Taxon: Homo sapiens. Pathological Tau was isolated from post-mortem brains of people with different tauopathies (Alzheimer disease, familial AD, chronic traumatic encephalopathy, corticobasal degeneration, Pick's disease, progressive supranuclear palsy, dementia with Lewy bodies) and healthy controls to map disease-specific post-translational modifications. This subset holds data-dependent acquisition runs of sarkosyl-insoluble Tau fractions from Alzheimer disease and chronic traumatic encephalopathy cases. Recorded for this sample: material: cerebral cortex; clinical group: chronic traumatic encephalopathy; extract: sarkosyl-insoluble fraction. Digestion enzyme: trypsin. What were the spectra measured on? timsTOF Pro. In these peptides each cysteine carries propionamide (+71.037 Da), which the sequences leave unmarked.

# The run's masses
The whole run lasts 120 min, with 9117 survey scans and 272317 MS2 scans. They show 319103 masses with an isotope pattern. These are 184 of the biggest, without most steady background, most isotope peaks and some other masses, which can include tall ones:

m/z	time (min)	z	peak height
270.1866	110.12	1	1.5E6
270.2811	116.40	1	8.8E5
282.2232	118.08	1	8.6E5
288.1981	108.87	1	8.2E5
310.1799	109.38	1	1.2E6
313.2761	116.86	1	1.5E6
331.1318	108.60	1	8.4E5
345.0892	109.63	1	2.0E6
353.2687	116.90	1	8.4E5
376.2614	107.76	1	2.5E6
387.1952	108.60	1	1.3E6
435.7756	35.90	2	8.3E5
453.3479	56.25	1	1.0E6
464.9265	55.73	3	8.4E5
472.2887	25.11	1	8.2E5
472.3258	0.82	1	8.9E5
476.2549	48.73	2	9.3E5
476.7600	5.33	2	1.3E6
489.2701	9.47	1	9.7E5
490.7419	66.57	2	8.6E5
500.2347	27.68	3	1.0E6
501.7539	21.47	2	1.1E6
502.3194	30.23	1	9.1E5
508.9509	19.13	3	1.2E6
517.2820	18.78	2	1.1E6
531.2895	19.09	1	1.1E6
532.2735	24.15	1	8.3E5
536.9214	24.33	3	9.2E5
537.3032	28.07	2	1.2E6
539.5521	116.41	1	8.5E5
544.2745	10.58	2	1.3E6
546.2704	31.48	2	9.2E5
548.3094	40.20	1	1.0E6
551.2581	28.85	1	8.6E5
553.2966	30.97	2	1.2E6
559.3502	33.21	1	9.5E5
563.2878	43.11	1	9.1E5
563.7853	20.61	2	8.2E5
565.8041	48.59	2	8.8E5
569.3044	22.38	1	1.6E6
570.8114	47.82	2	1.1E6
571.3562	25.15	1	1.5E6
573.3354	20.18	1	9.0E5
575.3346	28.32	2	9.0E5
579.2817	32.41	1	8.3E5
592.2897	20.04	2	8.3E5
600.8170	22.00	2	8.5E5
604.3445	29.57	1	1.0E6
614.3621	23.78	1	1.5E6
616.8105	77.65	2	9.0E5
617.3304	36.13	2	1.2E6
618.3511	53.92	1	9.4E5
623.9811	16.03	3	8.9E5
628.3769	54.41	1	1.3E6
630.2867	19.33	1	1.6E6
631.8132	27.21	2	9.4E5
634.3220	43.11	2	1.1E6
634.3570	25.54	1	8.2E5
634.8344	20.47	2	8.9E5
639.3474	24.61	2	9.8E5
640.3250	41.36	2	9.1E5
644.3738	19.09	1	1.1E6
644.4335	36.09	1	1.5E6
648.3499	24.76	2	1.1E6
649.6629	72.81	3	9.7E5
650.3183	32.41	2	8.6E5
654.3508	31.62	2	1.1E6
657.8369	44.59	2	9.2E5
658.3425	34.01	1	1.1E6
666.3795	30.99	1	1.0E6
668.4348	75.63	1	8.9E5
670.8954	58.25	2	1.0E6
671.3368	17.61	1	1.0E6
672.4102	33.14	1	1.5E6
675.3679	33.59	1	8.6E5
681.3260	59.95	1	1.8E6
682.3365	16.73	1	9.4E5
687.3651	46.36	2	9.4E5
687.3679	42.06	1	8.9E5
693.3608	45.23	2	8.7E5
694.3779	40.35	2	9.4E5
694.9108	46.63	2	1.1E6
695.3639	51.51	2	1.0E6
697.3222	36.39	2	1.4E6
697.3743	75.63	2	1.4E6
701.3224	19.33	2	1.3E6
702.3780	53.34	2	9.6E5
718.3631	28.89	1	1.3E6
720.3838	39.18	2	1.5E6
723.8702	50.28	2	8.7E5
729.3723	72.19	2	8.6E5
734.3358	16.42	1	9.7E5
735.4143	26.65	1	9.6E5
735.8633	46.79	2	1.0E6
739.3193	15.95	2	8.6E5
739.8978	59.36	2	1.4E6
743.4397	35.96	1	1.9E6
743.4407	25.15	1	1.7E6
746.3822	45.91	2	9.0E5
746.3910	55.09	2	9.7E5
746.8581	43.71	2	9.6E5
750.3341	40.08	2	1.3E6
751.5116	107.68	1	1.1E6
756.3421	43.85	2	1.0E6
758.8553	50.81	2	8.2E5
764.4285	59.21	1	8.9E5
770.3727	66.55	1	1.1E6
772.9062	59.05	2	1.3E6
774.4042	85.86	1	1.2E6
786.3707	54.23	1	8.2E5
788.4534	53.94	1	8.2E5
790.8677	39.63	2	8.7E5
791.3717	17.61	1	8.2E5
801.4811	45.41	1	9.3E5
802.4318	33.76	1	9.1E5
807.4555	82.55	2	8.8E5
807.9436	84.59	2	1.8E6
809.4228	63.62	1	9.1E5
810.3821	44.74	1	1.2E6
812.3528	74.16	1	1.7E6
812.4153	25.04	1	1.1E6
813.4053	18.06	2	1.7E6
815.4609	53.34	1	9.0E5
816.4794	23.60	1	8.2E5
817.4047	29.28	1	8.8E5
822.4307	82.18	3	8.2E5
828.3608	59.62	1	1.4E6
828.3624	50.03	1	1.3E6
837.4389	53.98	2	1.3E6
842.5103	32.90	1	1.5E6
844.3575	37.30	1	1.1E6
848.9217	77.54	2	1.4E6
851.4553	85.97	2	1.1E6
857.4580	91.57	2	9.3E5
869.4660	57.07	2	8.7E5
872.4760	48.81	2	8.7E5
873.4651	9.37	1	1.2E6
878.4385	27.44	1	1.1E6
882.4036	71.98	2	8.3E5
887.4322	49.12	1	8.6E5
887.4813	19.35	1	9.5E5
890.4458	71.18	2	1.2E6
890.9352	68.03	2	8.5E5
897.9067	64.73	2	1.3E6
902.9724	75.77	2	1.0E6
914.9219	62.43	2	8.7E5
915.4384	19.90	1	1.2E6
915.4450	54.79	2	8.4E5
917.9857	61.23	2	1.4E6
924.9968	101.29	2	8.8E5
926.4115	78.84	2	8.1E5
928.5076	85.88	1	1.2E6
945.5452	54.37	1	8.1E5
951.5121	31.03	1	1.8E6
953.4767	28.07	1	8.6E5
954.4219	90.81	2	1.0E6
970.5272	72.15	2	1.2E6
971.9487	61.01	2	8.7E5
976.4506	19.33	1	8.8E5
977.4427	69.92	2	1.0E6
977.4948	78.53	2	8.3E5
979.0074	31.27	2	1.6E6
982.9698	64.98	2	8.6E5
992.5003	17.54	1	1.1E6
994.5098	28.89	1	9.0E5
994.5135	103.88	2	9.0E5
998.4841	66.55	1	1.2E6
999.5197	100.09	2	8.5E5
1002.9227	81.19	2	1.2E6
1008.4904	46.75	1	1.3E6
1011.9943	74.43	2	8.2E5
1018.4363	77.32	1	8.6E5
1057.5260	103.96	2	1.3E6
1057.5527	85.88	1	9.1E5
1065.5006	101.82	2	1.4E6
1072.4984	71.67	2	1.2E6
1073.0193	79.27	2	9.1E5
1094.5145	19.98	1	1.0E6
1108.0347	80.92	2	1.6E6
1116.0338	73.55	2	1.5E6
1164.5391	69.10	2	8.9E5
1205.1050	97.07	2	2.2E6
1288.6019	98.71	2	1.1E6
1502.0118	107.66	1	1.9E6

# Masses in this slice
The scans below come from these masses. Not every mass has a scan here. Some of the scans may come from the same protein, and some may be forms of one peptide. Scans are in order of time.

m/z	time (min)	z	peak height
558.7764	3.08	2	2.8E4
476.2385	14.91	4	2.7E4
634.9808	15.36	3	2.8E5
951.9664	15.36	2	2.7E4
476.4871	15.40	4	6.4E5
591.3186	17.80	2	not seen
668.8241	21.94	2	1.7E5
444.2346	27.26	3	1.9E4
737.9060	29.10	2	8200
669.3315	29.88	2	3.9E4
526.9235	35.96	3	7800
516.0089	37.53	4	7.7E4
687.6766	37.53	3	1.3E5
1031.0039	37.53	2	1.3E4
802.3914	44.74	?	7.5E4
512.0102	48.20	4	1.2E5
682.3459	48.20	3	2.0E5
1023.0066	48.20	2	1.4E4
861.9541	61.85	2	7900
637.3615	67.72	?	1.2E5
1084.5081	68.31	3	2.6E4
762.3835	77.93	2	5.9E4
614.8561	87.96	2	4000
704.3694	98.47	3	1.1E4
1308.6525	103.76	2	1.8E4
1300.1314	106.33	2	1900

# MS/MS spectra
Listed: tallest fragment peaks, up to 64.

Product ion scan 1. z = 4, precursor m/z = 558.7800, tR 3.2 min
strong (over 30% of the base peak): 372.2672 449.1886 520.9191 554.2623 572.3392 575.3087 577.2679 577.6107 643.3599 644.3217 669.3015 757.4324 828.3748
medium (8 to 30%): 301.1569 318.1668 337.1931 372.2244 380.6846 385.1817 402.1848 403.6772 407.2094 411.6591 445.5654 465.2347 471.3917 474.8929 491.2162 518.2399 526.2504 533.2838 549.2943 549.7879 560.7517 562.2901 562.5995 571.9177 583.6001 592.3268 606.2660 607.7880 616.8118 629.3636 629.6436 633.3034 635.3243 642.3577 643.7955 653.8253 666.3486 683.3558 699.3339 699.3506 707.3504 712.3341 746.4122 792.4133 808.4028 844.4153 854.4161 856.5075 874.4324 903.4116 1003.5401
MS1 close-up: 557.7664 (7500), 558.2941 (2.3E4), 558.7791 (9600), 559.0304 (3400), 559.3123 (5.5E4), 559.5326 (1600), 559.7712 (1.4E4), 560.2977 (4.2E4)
Best hit: GSGKDSHHPARTAHYGSLPQK as its M+1 isotope (confidence 65%)
What each peak is: 372.2244: y3, 403.6772: b8^2, 572.3392: y5, 607.7880: b12-17^2, 629.3636: y6, 669.3015: b7, 792.4133: y7, 903.4116: b9

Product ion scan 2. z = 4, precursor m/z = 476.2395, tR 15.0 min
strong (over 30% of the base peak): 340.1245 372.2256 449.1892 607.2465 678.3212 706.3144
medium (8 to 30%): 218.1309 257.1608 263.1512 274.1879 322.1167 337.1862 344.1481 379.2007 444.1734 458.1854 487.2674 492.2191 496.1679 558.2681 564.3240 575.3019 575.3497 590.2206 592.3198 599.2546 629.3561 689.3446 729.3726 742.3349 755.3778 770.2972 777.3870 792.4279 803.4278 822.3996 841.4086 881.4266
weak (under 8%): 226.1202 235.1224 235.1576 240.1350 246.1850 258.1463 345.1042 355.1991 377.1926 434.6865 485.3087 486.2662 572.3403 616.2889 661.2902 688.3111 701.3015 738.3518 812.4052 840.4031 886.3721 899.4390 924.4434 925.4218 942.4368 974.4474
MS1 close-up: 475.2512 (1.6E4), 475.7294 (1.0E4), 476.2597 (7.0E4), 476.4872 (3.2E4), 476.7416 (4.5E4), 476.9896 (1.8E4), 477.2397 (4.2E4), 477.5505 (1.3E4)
Best hit: DSHHPARTAHYGSLPQK (confidence 90%)
What each peak is: 257.1608: y2-18, 258.1463: y2-17, 322.1167: b3-18, 340.1245: b3, 355.1991: y3-17, 372.2256: y3, 485.3087: y4, 572.3403: y5, 629.3561: y6, 792.4279: y7

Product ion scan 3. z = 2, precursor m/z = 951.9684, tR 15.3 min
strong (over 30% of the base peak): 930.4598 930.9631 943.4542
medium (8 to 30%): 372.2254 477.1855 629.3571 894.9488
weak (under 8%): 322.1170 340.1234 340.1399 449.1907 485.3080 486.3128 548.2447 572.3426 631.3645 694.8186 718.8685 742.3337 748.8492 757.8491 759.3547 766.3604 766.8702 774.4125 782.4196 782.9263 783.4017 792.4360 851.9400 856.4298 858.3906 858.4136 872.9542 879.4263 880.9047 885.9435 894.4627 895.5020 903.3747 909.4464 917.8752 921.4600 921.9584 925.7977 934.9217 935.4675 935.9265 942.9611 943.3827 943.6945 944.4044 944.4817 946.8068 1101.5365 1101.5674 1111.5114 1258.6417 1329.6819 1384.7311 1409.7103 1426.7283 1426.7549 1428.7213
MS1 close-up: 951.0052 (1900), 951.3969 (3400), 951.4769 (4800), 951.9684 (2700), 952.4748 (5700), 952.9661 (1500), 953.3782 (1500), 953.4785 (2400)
Compared with scan 2, this peptide measures about 0.99 Da heavier. The peaks in common include scan 2's b3, y3, y4, y5, y6 and y7.
Best hit: DSHHPAR(cit)TAHYGSLPQK (confidence 85%)
What each peak is: 322.1170: b3-18, 340.1234: b3, 372.2254: y3, 449.1907: a4, 477.1855: b4, 485.3080: y4, 572.3426: y5, 629.3571: y6, 757.8491: b14-17^2, 766.3604: b14^2, 774.4125: y7-18, 782.4196: y14^2, 782.9263: y14^2 iso1, 792.4360: y7, 885.9435: y16-17^2, 894.4627: y16^2, 942.9611: prec-18^2, 943.4542: prec-17^2, 1101.5674: y10, 1111.5114: b10, 1258.6417: y11, 1329.6819: y12, 1409.7103: y13-17, 1426.7549: y13

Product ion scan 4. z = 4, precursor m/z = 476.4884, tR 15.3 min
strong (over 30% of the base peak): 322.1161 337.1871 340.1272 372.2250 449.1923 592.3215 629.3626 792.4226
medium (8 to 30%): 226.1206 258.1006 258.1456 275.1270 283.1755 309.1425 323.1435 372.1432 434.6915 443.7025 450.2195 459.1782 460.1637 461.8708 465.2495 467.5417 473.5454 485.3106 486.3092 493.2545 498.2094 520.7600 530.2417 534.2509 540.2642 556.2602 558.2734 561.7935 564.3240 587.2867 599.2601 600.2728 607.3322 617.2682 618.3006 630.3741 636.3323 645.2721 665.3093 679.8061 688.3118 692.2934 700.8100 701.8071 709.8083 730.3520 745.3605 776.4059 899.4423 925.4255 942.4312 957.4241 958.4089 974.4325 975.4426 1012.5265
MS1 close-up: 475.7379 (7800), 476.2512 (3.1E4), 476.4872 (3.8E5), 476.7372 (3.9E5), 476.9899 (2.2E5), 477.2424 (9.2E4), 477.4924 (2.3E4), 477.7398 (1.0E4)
Best hit: DSHHPAR(cit)TAHYGSLPQK (confidence 35%)
What each peak is: 258.1456: y2-17, 322.1161: b3-18, 323.1435: b6^2, 340.1272: b3, 372.2250: y3, 443.7025: b8-17^2, 459.1782: b4-18, 465.2495: y8^2, 473.5454: b13^3, 485.3106: y4, 556.2602: b10^2, 629.3626: y6, 645.2721: b6, 700.8100: b13-18^2, 709.8083: b13^2, 792.4226: y7, 957.4241: b9-17, 974.4325: b9, 975.4426: b9 iso1

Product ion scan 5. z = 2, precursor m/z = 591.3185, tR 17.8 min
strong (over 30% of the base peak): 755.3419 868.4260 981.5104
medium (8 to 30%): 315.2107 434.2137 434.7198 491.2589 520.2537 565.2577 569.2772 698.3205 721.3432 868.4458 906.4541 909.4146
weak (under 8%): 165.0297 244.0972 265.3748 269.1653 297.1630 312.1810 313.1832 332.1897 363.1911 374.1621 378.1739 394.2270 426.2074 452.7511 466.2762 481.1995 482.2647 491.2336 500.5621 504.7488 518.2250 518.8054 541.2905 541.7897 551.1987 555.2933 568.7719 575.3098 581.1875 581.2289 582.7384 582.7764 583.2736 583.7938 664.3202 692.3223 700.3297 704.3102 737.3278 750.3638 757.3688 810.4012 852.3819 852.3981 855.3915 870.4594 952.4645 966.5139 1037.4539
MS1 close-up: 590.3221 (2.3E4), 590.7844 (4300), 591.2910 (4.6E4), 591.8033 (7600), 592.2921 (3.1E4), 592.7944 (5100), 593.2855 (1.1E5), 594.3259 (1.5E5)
Best hit: TVIIGEQEHR (confidence 99%)
What each peak is: 312.1810: y2, 378.1739: y6^2, 426.2074: y7-17^2, 434.7198: y7^2, 491.2589: y8^2, 569.2772: y4, 698.3205: y5, 737.3278: y6-18, 755.3419: y6, 868.4260: y7, 870.4594: b8, 981.5104: y8

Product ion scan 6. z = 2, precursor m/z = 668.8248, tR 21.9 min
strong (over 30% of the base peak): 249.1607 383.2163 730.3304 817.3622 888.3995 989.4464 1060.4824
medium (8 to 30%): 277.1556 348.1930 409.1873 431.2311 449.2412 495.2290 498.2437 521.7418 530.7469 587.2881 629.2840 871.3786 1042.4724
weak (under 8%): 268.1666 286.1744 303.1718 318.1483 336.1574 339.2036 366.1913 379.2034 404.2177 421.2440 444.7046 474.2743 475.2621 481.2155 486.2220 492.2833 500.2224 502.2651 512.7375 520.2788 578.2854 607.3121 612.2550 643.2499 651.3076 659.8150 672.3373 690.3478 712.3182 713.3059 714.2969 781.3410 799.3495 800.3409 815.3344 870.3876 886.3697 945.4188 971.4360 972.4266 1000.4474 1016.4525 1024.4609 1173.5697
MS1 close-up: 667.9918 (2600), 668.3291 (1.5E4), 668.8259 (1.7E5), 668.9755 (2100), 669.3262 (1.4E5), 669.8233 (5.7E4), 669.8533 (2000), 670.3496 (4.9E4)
Best hit: YLATASTMDHAR (confidence 99%)
What each peak is: 249.1607: a2, 268.1666: int(LAT-18), 277.1556: b2, 286.1744: int(LAT), 348.1930: b3, 366.1913: y3-17, 383.2163: y3, 409.1873: y7^2, 421.2440: a4, 431.2311: b4-18, 444.7046: y8^2, 449.2412: b4, 481.2155: y4-17, 486.2220: y9-18^2, 492.2833: a5, 495.2290: y9^2, 498.2437: y4, 502.2651: b5-18, 520.2788: b5, 521.7418: y10-18^2, 530.7469: y10^2, 578.2854: y11-18^2, 587.2881: y11^2, 607.3121: b6, 612.2550: y5-17, 629.2840: y5, 659.8150: prec-18^2, 690.3478: b7-18, 712.3182: y6-18, 713.3059: y6-17, 730.3304: y6, 799.3495: y7-18, 800.3409: y7-17, 817.3622: y7, 870.3876: y8-18, 871.3786: y8-17, 888.3995: y8, 971.4360: y9-18, 972.4266: y9-17, 989.4464: y9, 1042.4724: y10-18, 1060.4824: y10, 1173.5697: y11

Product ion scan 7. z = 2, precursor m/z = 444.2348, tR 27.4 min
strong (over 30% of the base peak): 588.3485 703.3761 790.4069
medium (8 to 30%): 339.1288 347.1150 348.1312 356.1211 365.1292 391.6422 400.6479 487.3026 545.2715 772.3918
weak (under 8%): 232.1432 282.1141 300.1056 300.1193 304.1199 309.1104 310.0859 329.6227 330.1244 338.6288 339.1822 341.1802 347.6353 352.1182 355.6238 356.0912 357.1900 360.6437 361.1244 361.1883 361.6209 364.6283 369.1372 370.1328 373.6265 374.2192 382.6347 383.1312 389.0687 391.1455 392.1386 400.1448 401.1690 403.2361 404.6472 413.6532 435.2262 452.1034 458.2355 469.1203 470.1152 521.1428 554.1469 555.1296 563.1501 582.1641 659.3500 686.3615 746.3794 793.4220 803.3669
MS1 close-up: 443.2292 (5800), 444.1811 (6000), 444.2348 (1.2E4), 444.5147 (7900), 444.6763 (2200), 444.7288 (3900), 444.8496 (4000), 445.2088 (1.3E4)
Best hit: no peptide assigned

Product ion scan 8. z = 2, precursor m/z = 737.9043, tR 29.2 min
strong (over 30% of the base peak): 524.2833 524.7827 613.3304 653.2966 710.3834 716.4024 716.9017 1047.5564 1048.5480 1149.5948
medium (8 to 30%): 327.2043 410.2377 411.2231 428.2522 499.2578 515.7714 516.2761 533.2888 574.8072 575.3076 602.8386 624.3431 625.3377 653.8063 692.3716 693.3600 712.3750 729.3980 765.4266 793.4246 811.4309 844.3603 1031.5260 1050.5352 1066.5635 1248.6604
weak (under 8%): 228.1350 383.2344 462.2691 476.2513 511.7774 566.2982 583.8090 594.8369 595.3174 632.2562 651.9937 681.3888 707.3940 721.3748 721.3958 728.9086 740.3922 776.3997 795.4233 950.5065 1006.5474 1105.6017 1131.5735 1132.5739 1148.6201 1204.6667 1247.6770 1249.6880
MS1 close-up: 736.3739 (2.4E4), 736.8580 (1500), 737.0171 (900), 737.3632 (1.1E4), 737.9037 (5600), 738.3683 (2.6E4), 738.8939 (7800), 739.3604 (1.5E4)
Best hit: no peptide assigned

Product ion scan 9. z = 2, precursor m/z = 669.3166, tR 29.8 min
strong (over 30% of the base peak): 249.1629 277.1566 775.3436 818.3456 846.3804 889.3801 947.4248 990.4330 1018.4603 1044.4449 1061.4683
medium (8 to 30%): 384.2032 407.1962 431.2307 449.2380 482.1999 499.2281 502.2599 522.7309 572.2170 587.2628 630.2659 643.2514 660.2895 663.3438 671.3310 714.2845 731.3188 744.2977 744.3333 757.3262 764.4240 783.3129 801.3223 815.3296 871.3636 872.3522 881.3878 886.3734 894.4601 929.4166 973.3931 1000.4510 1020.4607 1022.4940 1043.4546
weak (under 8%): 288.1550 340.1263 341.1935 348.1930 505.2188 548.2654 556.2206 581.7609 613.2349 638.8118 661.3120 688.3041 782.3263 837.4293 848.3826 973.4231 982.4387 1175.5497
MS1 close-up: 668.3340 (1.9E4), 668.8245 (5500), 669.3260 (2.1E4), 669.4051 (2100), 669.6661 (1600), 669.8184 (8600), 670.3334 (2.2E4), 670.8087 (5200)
Against scan 6, this peptide measures about 0.98 Da heavier. The peaks in common include scan 6's b2, b3 and b4. Shifted by that mass: scan 6's y3 to 384.2032, y4 to 499.2281, y5 to 630.2659, y6 to 731.3188, y7 to 818.3456.
Best hit: YLATASTMDHAR(cit) (confidence 90%)
What each peak is: 249.1629: a2, 277.1566: b2, 348.1930: b3, 384.2032: y3, 431.2307: b4-18, 449.2380: b4, 482.1999: y4-17, 499.2281: y4, 502.2599: b5-18, 522.7309: y10-17^2, 581.7609: b11^2, 613.2349: y5-17, 630.2659: y5, 714.2845: y6-17, 731.3188: y6, 801.3223: y7-17, 818.3456: y7, 871.3636: y8-18, 872.3522: y8-17, 889.3801: y8, 973.3931: y9-17, 990.4330: y9, 1043.4546: y10-18, 1044.4449: y10-17, 1061.4683: y10

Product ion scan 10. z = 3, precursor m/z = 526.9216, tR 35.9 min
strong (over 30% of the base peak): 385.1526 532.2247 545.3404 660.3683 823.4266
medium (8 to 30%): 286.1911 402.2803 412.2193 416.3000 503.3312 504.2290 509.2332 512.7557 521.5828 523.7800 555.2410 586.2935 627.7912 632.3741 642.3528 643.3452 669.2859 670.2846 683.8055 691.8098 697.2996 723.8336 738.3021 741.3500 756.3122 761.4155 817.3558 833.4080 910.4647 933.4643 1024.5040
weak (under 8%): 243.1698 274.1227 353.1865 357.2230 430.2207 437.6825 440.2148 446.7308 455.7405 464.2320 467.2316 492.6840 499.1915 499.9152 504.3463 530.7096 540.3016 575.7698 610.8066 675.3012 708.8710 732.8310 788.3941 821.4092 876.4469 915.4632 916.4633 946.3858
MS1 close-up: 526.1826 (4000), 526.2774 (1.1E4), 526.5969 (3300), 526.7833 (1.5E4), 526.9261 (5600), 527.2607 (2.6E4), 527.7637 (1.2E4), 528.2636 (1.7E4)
Best hit: PVENDNSYDELKR (confidence 99%)
What each peak is: 286.1911: y2-17, 412.2193: y6^2, 416.3000: y3, 440.2148: b4, 446.7308: y7-18^2, 455.7405: y7^2, 512.7557: y8^2, 545.3404: y4, 555.2410: b5, 642.3528: y5-18, 643.3452: y5-17, 660.3683: y5, 669.2859: b6, 691.8098: y11^2, 732.8310: y12-17^2, 738.3021: b7-18, 741.3500: y12^2, 756.3122: b7, 823.4266: y6, 910.4647: y7, 1024.5040: y8

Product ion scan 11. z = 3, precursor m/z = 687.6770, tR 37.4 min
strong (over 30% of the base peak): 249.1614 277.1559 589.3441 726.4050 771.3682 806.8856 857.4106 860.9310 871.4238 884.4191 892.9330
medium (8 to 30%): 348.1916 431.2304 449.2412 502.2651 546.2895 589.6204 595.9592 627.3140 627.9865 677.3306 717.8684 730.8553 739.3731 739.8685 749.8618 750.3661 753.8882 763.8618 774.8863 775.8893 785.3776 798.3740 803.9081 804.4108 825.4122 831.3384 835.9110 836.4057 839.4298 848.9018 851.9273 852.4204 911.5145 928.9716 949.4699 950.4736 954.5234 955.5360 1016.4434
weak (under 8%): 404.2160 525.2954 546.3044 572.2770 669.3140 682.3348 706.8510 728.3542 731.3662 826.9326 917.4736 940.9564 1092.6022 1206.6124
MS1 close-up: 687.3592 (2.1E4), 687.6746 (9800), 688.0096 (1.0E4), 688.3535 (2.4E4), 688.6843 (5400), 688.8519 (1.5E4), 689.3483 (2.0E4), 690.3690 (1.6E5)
Compared with scan 9, this peptide measures about 723.39 Da heavier. The peaks in common include that scan's b2, b3 and b4.
Best hit: YLATASTM(ox)DHAR(cit)HGFLPR (confidence 90%)
What each peak is: 249.1614: a2, 277.1559: b2, 348.1916: b3, 431.2304: b4-18, 449.2412: b4, 502.2651: b5-18, 546.2895: y9^2, 589.3441: y5, 677.3306: y11^2, 726.4050: y6, 739.3731: y13-64^2, 739.8685: y13-64^2 iso1, 771.3682: y13^2, 774.8863: y14-64^2, 798.3740: y14-17^2, 806.8856: y14^2, 825.4122: y15-64^2, 848.9018: y15-17^2, 857.4106: y15^2, 860.9310: y16-64^2, 884.4191: y16-17^2, 892.9330: y16^2, 917.4736: y17-64^2, 940.9564: y17-17^2, 949.4699: y17^2, 954.5234: y8, 1206.6124: y10

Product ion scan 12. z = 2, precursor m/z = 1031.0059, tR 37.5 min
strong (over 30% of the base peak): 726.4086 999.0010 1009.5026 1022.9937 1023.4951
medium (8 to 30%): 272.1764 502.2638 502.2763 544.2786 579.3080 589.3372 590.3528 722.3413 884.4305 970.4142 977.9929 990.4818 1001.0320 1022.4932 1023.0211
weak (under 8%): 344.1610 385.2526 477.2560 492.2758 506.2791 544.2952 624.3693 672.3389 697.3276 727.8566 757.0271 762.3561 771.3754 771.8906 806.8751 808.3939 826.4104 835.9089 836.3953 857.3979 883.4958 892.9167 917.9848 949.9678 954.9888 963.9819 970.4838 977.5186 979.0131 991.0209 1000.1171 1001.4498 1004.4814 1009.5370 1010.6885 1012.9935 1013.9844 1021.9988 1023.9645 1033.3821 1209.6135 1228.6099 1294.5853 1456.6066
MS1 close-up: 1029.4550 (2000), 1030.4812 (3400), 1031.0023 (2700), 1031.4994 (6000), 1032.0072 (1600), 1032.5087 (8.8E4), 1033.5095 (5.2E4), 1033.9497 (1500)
Same neutral mass as scan 11, in a different charge state and at about the same time. Shared peaks include that scan's y5, y6, y13^2, y14^2, y15^2 and y16^2.
Best hit: YLATASTM(ox)DHAR(cit)HGFLPR (confidence 90%)
What each peak is: 272.1764: y2, 385.2526: y3, 502.2638: b5-18, 589.3372: y5, 726.4086: y6, 727.8566: y12^2, 762.3561: y13-18^2, 771.3754: y13^2, 806.8751: y14^2, 857.3979: y15^2, 883.4958: y7, 884.4305: y16-17^2, 892.9167: y16^2, 970.4142: b9, 999.0010: prec-64^2, 1021.9988: prec-18^2, 1022.4932: prec-17^2, 1022.9937: prec-17^2 iso1, 1023.4951: prec-17^2 iso2

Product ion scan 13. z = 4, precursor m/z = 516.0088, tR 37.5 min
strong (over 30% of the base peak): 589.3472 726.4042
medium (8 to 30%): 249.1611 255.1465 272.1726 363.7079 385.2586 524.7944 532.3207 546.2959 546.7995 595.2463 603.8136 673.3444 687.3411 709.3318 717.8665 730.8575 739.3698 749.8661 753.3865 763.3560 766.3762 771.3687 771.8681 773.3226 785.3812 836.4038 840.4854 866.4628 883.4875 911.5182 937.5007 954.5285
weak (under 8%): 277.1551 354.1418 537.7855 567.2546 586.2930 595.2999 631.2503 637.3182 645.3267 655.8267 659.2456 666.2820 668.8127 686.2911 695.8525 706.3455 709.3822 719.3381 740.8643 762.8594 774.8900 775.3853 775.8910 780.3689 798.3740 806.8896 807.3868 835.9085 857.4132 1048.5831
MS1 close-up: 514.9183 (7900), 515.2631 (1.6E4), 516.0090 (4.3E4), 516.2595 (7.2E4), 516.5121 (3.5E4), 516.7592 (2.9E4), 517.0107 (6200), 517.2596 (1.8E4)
The same neutral mass as scan 11, in a different charge state and at about the same time. The peaks in common include scan 11's b2, y5, y6, y8, y9^2, y13^2, y14^2 and y15^2.
Best hit: YLATASTM(ox)DHAR(cit)HGFLPR (confidence 90%)
What each peak is: 249.1611: a2, 255.1465: y2-17, 272.1726: y2, 277.1551: b2, 363.7079: y6^2, 385.2586: y3, 532.3207: y4, 537.7855: y9-17^2, 546.2959: y9^2, 546.7995: y9^2 iso1, 589.3472: y5, 595.2999: y10-17^2, 603.8136: y10^2, 668.8127: y11-17^2, 709.3822: y6-17, 719.3381: y12-17^2, 726.4042: y6, 739.3698: y13-64^2, 762.8594: y13-17^2, 763.3560: y13-17^2 iso1, 771.3687: y13^2, 771.8681: y13^2 iso1, 774.8900: y14-64^2, 775.3853: y14-64^2 iso1, 775.8910: y14-64^2 iso2, 798.3740: y14-17^2, 806.8896: y14^2, 807.3868: y14^2 iso1, 857.4132: y15^2, 866.4628: y7-17, 883.4875: y7, 937.5007: y8-17, 954.5285: y8

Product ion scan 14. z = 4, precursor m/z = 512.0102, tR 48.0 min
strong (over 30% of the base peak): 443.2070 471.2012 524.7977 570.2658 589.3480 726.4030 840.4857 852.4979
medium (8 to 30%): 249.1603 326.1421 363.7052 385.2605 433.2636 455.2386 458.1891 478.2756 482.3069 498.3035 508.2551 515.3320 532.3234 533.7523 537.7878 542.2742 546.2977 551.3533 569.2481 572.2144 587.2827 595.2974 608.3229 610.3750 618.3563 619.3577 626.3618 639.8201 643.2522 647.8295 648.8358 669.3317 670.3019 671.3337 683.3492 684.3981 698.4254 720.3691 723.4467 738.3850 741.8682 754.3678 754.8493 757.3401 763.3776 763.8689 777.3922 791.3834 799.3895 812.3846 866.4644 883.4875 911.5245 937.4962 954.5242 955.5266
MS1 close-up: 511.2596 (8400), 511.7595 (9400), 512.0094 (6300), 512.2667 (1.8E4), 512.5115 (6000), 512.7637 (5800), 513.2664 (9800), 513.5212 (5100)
Against scan 12, the neutral mass is about 15.99 Da lighter. Recurring here: that scan's y3, y5, y6 and y7. Moved by the same mass, divided by the ion's charge: scan 12's y13^2 to 763.3776.
Best hit: YLATASTMDHAR(cit)HGFLPR (confidence 90%)
What each peak is: 249.1603: a2, 363.7052: y6^2, 385.2605: y3, 455.2386: int(HGFL), 532.3234: y4, 537.7878: y9-17^2, 546.2977: y9^2, 589.3480: y5, 595.2974: y10-17^2, 669.3317: y11^2, 726.4030: y6, 754.3678: y13-18^2, 754.8493: y13-17^2, 757.3401: b14^2, 763.3776: y13^2, 866.4644: y7-17, 883.4875: y7, 937.4962: y8-17, 954.5242: y8, 955.5266: y8 iso1

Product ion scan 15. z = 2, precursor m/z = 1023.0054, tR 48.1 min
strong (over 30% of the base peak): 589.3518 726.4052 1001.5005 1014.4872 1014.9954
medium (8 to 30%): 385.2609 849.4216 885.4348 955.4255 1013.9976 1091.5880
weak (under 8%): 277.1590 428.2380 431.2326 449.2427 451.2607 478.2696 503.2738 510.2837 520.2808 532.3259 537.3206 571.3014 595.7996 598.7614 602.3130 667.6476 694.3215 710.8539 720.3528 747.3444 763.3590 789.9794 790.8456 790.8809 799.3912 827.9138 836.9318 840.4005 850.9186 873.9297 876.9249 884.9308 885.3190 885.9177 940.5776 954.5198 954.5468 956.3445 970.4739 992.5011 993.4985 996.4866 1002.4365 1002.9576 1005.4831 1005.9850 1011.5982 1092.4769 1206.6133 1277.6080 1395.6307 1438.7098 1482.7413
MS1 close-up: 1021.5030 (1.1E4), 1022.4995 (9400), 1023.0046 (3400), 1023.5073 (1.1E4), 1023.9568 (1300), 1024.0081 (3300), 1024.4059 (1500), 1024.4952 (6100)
Same neutral mass as scan 14, at another charge and at about the same time. Recurring here: that scan's y3, y4, y5, y6 and y8.
Best hit: YLATASTMDHAR(cit)HGFLPR (confidence 90%)
What each peak is: 277.1590: b2, 385.2609: y3, 431.2326: b4-18, 449.2427: b4, 520.2808: b5, 532.3259: y4, 589.3518: y5, 710.8539: y12-18^2, 726.4052: y6, 763.3590: y13^2, 840.4005: y15-18^2, 849.4216: y15^2, 884.9308: y16^2, 954.5198: y8, 1013.9976: prec-18^2, 1014.4872: prec-17^2, 1014.9954: prec-17^2 iso1, 1091.5880: y9, 1206.6133: y10, 1438.7098: y12

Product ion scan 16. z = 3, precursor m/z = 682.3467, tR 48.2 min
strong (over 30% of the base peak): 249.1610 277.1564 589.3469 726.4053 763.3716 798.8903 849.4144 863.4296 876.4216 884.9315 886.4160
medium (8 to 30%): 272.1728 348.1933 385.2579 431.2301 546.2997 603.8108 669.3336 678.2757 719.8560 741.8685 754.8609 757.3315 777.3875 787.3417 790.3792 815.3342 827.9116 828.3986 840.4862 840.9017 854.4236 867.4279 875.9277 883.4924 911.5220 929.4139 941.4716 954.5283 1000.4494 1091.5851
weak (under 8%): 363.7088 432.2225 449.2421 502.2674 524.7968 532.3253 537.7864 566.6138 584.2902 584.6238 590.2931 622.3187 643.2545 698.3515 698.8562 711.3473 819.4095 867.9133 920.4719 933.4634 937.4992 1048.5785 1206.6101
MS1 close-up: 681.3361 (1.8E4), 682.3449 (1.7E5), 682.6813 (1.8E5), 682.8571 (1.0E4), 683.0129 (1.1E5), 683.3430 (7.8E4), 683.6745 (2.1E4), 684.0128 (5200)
The same neutral mass as scan 14, in a different charge state and at about the same time. Recurring here: that scan's y5, y6, y6^2, y7, y8, y9^2, y11^2 and y13^2.
Best hit: YLATASTMDHAR(cit)HGFLPR (confidence 90%)
What each peak is: 249.1610: a2, 272.1728: y2, 277.1564: b2, 348.1933: b3, 363.7088: y6^2, 385.2579: y3, 431.2301: b4-18, 449.2421: b4, 502.2674: b5-18, 532.3253: y4, 537.7864: y9-17^2, 546.2997: y9^2, 566.6138: y15^3, 589.3469: y5, 590.2931: y16^3, 603.8108: y10^2, 669.3336: y11^2, 711.3473: y12-17^2, 719.8560: y12^2, 726.4053: y6, 754.8609: y13-17^2, 763.3716: y13^2, 790.3792: y14-17^2, 798.8903: y14^2, 840.9017: y15-17^2, 849.4144: y15^2, 875.9277: y16-18^2, 876.4216: y16-17^2, 883.4924: y7, 884.9315: y16^2, 937.4992: y8-17, 941.4716: y17^2, 954.5283: y8, 1091.5851: y9, 1206.6101: y10

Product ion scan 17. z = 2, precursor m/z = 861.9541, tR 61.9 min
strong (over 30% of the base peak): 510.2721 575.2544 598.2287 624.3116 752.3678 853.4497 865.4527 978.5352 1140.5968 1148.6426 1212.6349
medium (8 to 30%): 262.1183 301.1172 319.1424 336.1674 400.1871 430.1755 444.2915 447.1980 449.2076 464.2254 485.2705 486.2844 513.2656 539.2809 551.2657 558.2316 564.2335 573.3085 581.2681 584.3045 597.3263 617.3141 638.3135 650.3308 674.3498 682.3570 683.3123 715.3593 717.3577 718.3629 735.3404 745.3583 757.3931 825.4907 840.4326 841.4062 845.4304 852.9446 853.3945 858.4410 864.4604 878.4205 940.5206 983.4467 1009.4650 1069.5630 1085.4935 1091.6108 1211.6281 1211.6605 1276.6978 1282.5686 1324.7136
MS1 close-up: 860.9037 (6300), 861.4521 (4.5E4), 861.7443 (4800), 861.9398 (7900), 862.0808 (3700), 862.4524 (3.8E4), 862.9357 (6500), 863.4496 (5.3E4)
Best hit: FNGQQGIIIQNFSTR (confidence 99%)
What each peak is: 262.1183: b2, 319.1424: b3, 430.1755: b4-17, 447.1980: b4, 510.2721: y4, 558.2316: b5-17, 575.2544: b5, 624.3116: y5, 735.3404: y6-17, 745.3583: b7, 752.3678: y6, 840.4326: b8-18, 841.4062: b8-17, 852.9446: prec-18^2, 853.4497: prec-17^2, 858.4410: b8, 865.4527: y7, 978.5352: y8, 1091.6108: y9, 1148.6426: y10, 1276.6978: y11

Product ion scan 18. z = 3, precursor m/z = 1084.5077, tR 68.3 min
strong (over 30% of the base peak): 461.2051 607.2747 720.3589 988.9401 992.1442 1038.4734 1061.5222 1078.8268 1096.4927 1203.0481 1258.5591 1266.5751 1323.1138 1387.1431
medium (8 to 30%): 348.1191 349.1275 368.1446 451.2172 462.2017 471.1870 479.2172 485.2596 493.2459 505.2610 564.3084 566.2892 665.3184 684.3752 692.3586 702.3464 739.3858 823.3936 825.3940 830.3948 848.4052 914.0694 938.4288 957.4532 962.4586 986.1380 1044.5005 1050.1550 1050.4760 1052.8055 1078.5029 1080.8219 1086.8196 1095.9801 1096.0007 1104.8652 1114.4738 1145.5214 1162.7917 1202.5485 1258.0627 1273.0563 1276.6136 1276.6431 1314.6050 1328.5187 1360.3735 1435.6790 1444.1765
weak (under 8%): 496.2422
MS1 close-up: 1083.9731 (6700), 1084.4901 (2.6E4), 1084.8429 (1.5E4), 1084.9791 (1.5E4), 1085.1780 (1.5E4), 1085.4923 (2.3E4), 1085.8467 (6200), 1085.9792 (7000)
Best hit: DYSLQIQNVDVTDDGPYTCSVQTQHTPR (confidence 90%)
What each peak is: 348.1191: b3-18, 451.2172: a4, 461.2051: b4-18, 462.2017: int(TCSV), 479.2172: b4, 493.2459: y4-17, 607.2747: b5, 692.3586: a6, 702.3464: b6-18, 720.3589: b6, 739.3858: y6, 823.3936: y14^2, 830.3948: b7-18, 848.4052: b7, 938.4288: y16^2, 962.4586: b8, 988.9401: y17^2, 1038.4734: y18^2, 1044.5005: b9-17, 1061.5222: b9, 1078.5029: prec-18^3, 1078.8268: prec-17^3, 1095.9801: y19^2, 1145.5214: y20^2, 1202.5485: y21^2, 1258.0627: y22-17^2, 1258.5591: y22-17^2 iso1, 1266.5751: y22^2, 1314.6050: y23-17^2, 1323.1138: y23^2, 1387.1431: y24^2

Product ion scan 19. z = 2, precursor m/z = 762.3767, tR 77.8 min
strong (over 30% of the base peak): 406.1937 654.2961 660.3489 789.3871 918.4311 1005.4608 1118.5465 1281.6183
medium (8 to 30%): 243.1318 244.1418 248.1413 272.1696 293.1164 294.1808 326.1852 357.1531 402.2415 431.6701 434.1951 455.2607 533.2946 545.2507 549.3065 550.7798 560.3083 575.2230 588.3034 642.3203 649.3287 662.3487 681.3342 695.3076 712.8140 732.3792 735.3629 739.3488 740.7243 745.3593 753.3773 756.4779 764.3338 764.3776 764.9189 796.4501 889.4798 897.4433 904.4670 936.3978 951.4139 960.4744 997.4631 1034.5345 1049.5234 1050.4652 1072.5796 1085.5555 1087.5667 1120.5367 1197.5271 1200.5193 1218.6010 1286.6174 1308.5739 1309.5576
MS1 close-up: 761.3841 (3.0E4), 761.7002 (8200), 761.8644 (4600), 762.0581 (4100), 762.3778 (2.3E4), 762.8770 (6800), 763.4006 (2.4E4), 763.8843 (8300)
Best hit: IEYLSEELDAWR (confidence 99%)
What each peak is: 243.1318: b2, 406.1937: b3, 550.7798: y9-18^2, 588.3034: b5-18, 660.3489: y5, 735.3629: b6, 753.3773: prec-18^2, 789.3871: y6, 918.4311: y7, 1005.4608: y8, 1118.5465: y9, 1281.6183: y10

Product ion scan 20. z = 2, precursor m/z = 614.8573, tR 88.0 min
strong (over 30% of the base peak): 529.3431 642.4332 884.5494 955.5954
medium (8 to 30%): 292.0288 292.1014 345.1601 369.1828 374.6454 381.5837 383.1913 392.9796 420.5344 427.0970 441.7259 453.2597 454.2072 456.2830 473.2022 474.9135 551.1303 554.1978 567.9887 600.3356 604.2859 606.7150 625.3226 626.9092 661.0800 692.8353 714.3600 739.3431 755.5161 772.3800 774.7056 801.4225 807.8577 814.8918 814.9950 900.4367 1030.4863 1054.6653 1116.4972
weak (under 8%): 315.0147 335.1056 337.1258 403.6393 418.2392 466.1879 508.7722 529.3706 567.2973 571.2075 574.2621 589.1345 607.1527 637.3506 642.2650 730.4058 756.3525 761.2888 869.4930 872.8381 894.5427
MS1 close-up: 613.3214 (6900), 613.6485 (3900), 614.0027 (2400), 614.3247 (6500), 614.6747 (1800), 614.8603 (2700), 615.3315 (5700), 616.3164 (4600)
Best hit: CVAEIIAGLIR (confidence 99%)
What each peak is: 345.1601: b3, 529.3431: y5, 642.4332: y6, 755.5161: y7, 955.5954: y9, 1054.6653: y10

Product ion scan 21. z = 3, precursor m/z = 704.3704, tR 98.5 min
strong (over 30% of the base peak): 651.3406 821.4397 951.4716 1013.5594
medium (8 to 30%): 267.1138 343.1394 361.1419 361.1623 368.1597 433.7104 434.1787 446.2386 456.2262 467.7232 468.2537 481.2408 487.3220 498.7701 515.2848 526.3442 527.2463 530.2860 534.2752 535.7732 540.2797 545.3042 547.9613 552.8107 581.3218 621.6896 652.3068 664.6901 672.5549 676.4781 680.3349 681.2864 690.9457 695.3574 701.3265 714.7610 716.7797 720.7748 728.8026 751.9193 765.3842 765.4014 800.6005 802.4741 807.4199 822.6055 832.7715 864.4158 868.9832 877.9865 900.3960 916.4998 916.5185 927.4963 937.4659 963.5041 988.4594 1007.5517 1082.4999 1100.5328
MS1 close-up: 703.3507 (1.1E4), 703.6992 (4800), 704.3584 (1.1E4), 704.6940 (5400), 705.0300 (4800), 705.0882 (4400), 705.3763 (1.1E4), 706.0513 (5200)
Best hit: TEHLGLNWFPNSVENILK (confidence 99%)
What each peak is: 368.1597: b3, 467.7232: b8-17^2, 481.2408: b4, 487.3220: y4, 498.7701: y9-17^2, 527.2463: int(PNSVE), 651.3406: b6, 765.3842: b7, 802.4741: y7, 807.4199: y14-17^2, 916.5185: y8, 951.4716: b8, 1013.5594: y9

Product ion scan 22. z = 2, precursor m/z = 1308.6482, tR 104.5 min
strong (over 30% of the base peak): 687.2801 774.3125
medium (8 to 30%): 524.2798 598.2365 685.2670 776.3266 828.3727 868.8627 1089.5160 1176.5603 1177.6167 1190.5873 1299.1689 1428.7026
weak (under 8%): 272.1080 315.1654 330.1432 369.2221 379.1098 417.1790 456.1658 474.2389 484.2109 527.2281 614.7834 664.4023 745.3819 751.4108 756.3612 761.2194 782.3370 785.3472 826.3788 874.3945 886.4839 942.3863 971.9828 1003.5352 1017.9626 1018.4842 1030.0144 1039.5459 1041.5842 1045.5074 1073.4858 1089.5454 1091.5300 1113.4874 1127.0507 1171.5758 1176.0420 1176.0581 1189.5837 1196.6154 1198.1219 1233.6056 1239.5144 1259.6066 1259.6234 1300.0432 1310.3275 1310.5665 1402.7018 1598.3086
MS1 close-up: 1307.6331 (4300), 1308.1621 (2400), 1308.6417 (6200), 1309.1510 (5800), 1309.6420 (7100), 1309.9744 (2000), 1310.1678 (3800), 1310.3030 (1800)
Best hit: QQFTDDQLLVLTDLLVSPCYYA (confidence 60%)
What each peak is: 687.2801: y5, 774.3125: y6, 1089.5160: b9, 1171.5758: b10-17, 1402.7018: b12, 1428.7026: y12

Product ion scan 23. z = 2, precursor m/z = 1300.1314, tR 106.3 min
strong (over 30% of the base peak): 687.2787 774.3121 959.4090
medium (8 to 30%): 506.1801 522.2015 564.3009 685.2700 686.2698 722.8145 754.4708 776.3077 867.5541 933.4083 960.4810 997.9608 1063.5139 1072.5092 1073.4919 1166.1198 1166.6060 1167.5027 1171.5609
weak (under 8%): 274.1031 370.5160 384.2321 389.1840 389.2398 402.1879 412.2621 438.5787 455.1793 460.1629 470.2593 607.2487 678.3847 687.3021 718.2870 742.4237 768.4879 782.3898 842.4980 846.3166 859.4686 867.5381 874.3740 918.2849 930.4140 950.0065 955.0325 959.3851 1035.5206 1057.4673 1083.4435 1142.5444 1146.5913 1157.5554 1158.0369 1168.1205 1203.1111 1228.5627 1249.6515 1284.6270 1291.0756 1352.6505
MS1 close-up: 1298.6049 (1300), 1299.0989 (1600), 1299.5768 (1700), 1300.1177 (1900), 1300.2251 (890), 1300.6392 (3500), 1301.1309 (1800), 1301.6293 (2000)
Best hit: (pyro)-QQFTDDQLLVLTDLLVSPCYYA (confidence 90%)
What each peak is: 460.1629: int(TDDQ), 470.2593: int(DQLL), 522.2015: int(SPCY), 687.2787: y5, 774.3121: y6, 959.4090: b8, 1171.5609: b10

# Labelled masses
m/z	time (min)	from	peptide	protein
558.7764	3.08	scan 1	GSGKDSHHPARTAHYGSLPQK as its M+1 isotope (uncertain)	MBP, if the peptide is right
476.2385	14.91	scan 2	DSHHPARTAHYGSLPQK	MBP
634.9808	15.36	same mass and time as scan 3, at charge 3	DSHHPAR(cit)TAHYGSLPQK	MBP
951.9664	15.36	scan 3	DSHHPAR(cit)TAHYGSLPQK	MBP
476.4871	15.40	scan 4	DSHHPAR(cit)TAHYGSLPQK (only a guess)	MBP, if the peptide is right
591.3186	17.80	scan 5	TVIIGEQEHR	ATCAY
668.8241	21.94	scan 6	YLATASTMDHAR	MBP
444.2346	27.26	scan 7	unassigned	-
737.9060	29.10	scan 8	unassigned	-
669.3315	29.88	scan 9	YLATASTMDHAR(cit)	MBP
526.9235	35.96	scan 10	PVENDNSYDELKR	PSME4
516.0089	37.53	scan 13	YLATASTM(ox)DHAR(cit)HGFLPR	MBP
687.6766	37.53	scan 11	YLATASTM(ox)DHAR(cit)HGFLPR	MBP
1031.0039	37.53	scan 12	YLATASTM(ox)DHAR(cit)HGFLPR	MBP
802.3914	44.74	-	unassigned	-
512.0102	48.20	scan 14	YLATASTMDHAR(cit)HGFLPR	MBP
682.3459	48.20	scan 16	YLATASTMDHAR(cit)HGFLPR	MBP
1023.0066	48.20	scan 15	YLATASTMDHAR(cit)HGFLPR	MBP
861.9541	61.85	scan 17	FNGQQGIIIQNFSTR	NEGR1
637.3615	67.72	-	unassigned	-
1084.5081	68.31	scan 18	DYSLQIQNVDVTDDGPYTCSVQTQHTPR	NEGR1
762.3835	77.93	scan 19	IEYLSEELDAWR	WDR17
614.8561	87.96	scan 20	CVAEIIAGLIR	PSME4
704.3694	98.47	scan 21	TEHLGLNWFPNSVENILK	PSME4
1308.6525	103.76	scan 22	QQFTDDQLLVLTDLLVSPCYYA (uncertain)	PSME4, if the peptide is right
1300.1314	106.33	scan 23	(pyro)-QQFTDDQLLVLTDLLVSPCYYA	PSME4

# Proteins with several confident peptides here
- Scans 2, 3, 6, 9, 11, 12, 13, 14, 15 and 16: 3 peptides of Myelin basic protein (MBP, P02686). These scans cover residues 148-165 and 193-209 of its 304 residues. Scans 1 and 4 may belong here too.
- Scans 10, 20, 21 and 23: 4 peptides of Proteasome activator complex subunit 4 (PSME4, Q14997). These scans cover residues 157-174, 1378-1388, 1608-1620 and 1822-1843 of its 1843 residues. Scan 22 may belong here too.
- Scans 17 and 18: 2 peptides of Neuronal growth regulator 1 (NEGR1, Q7Z3B1). These scans cover residues 100-127 and 265-279 of its 354 residues.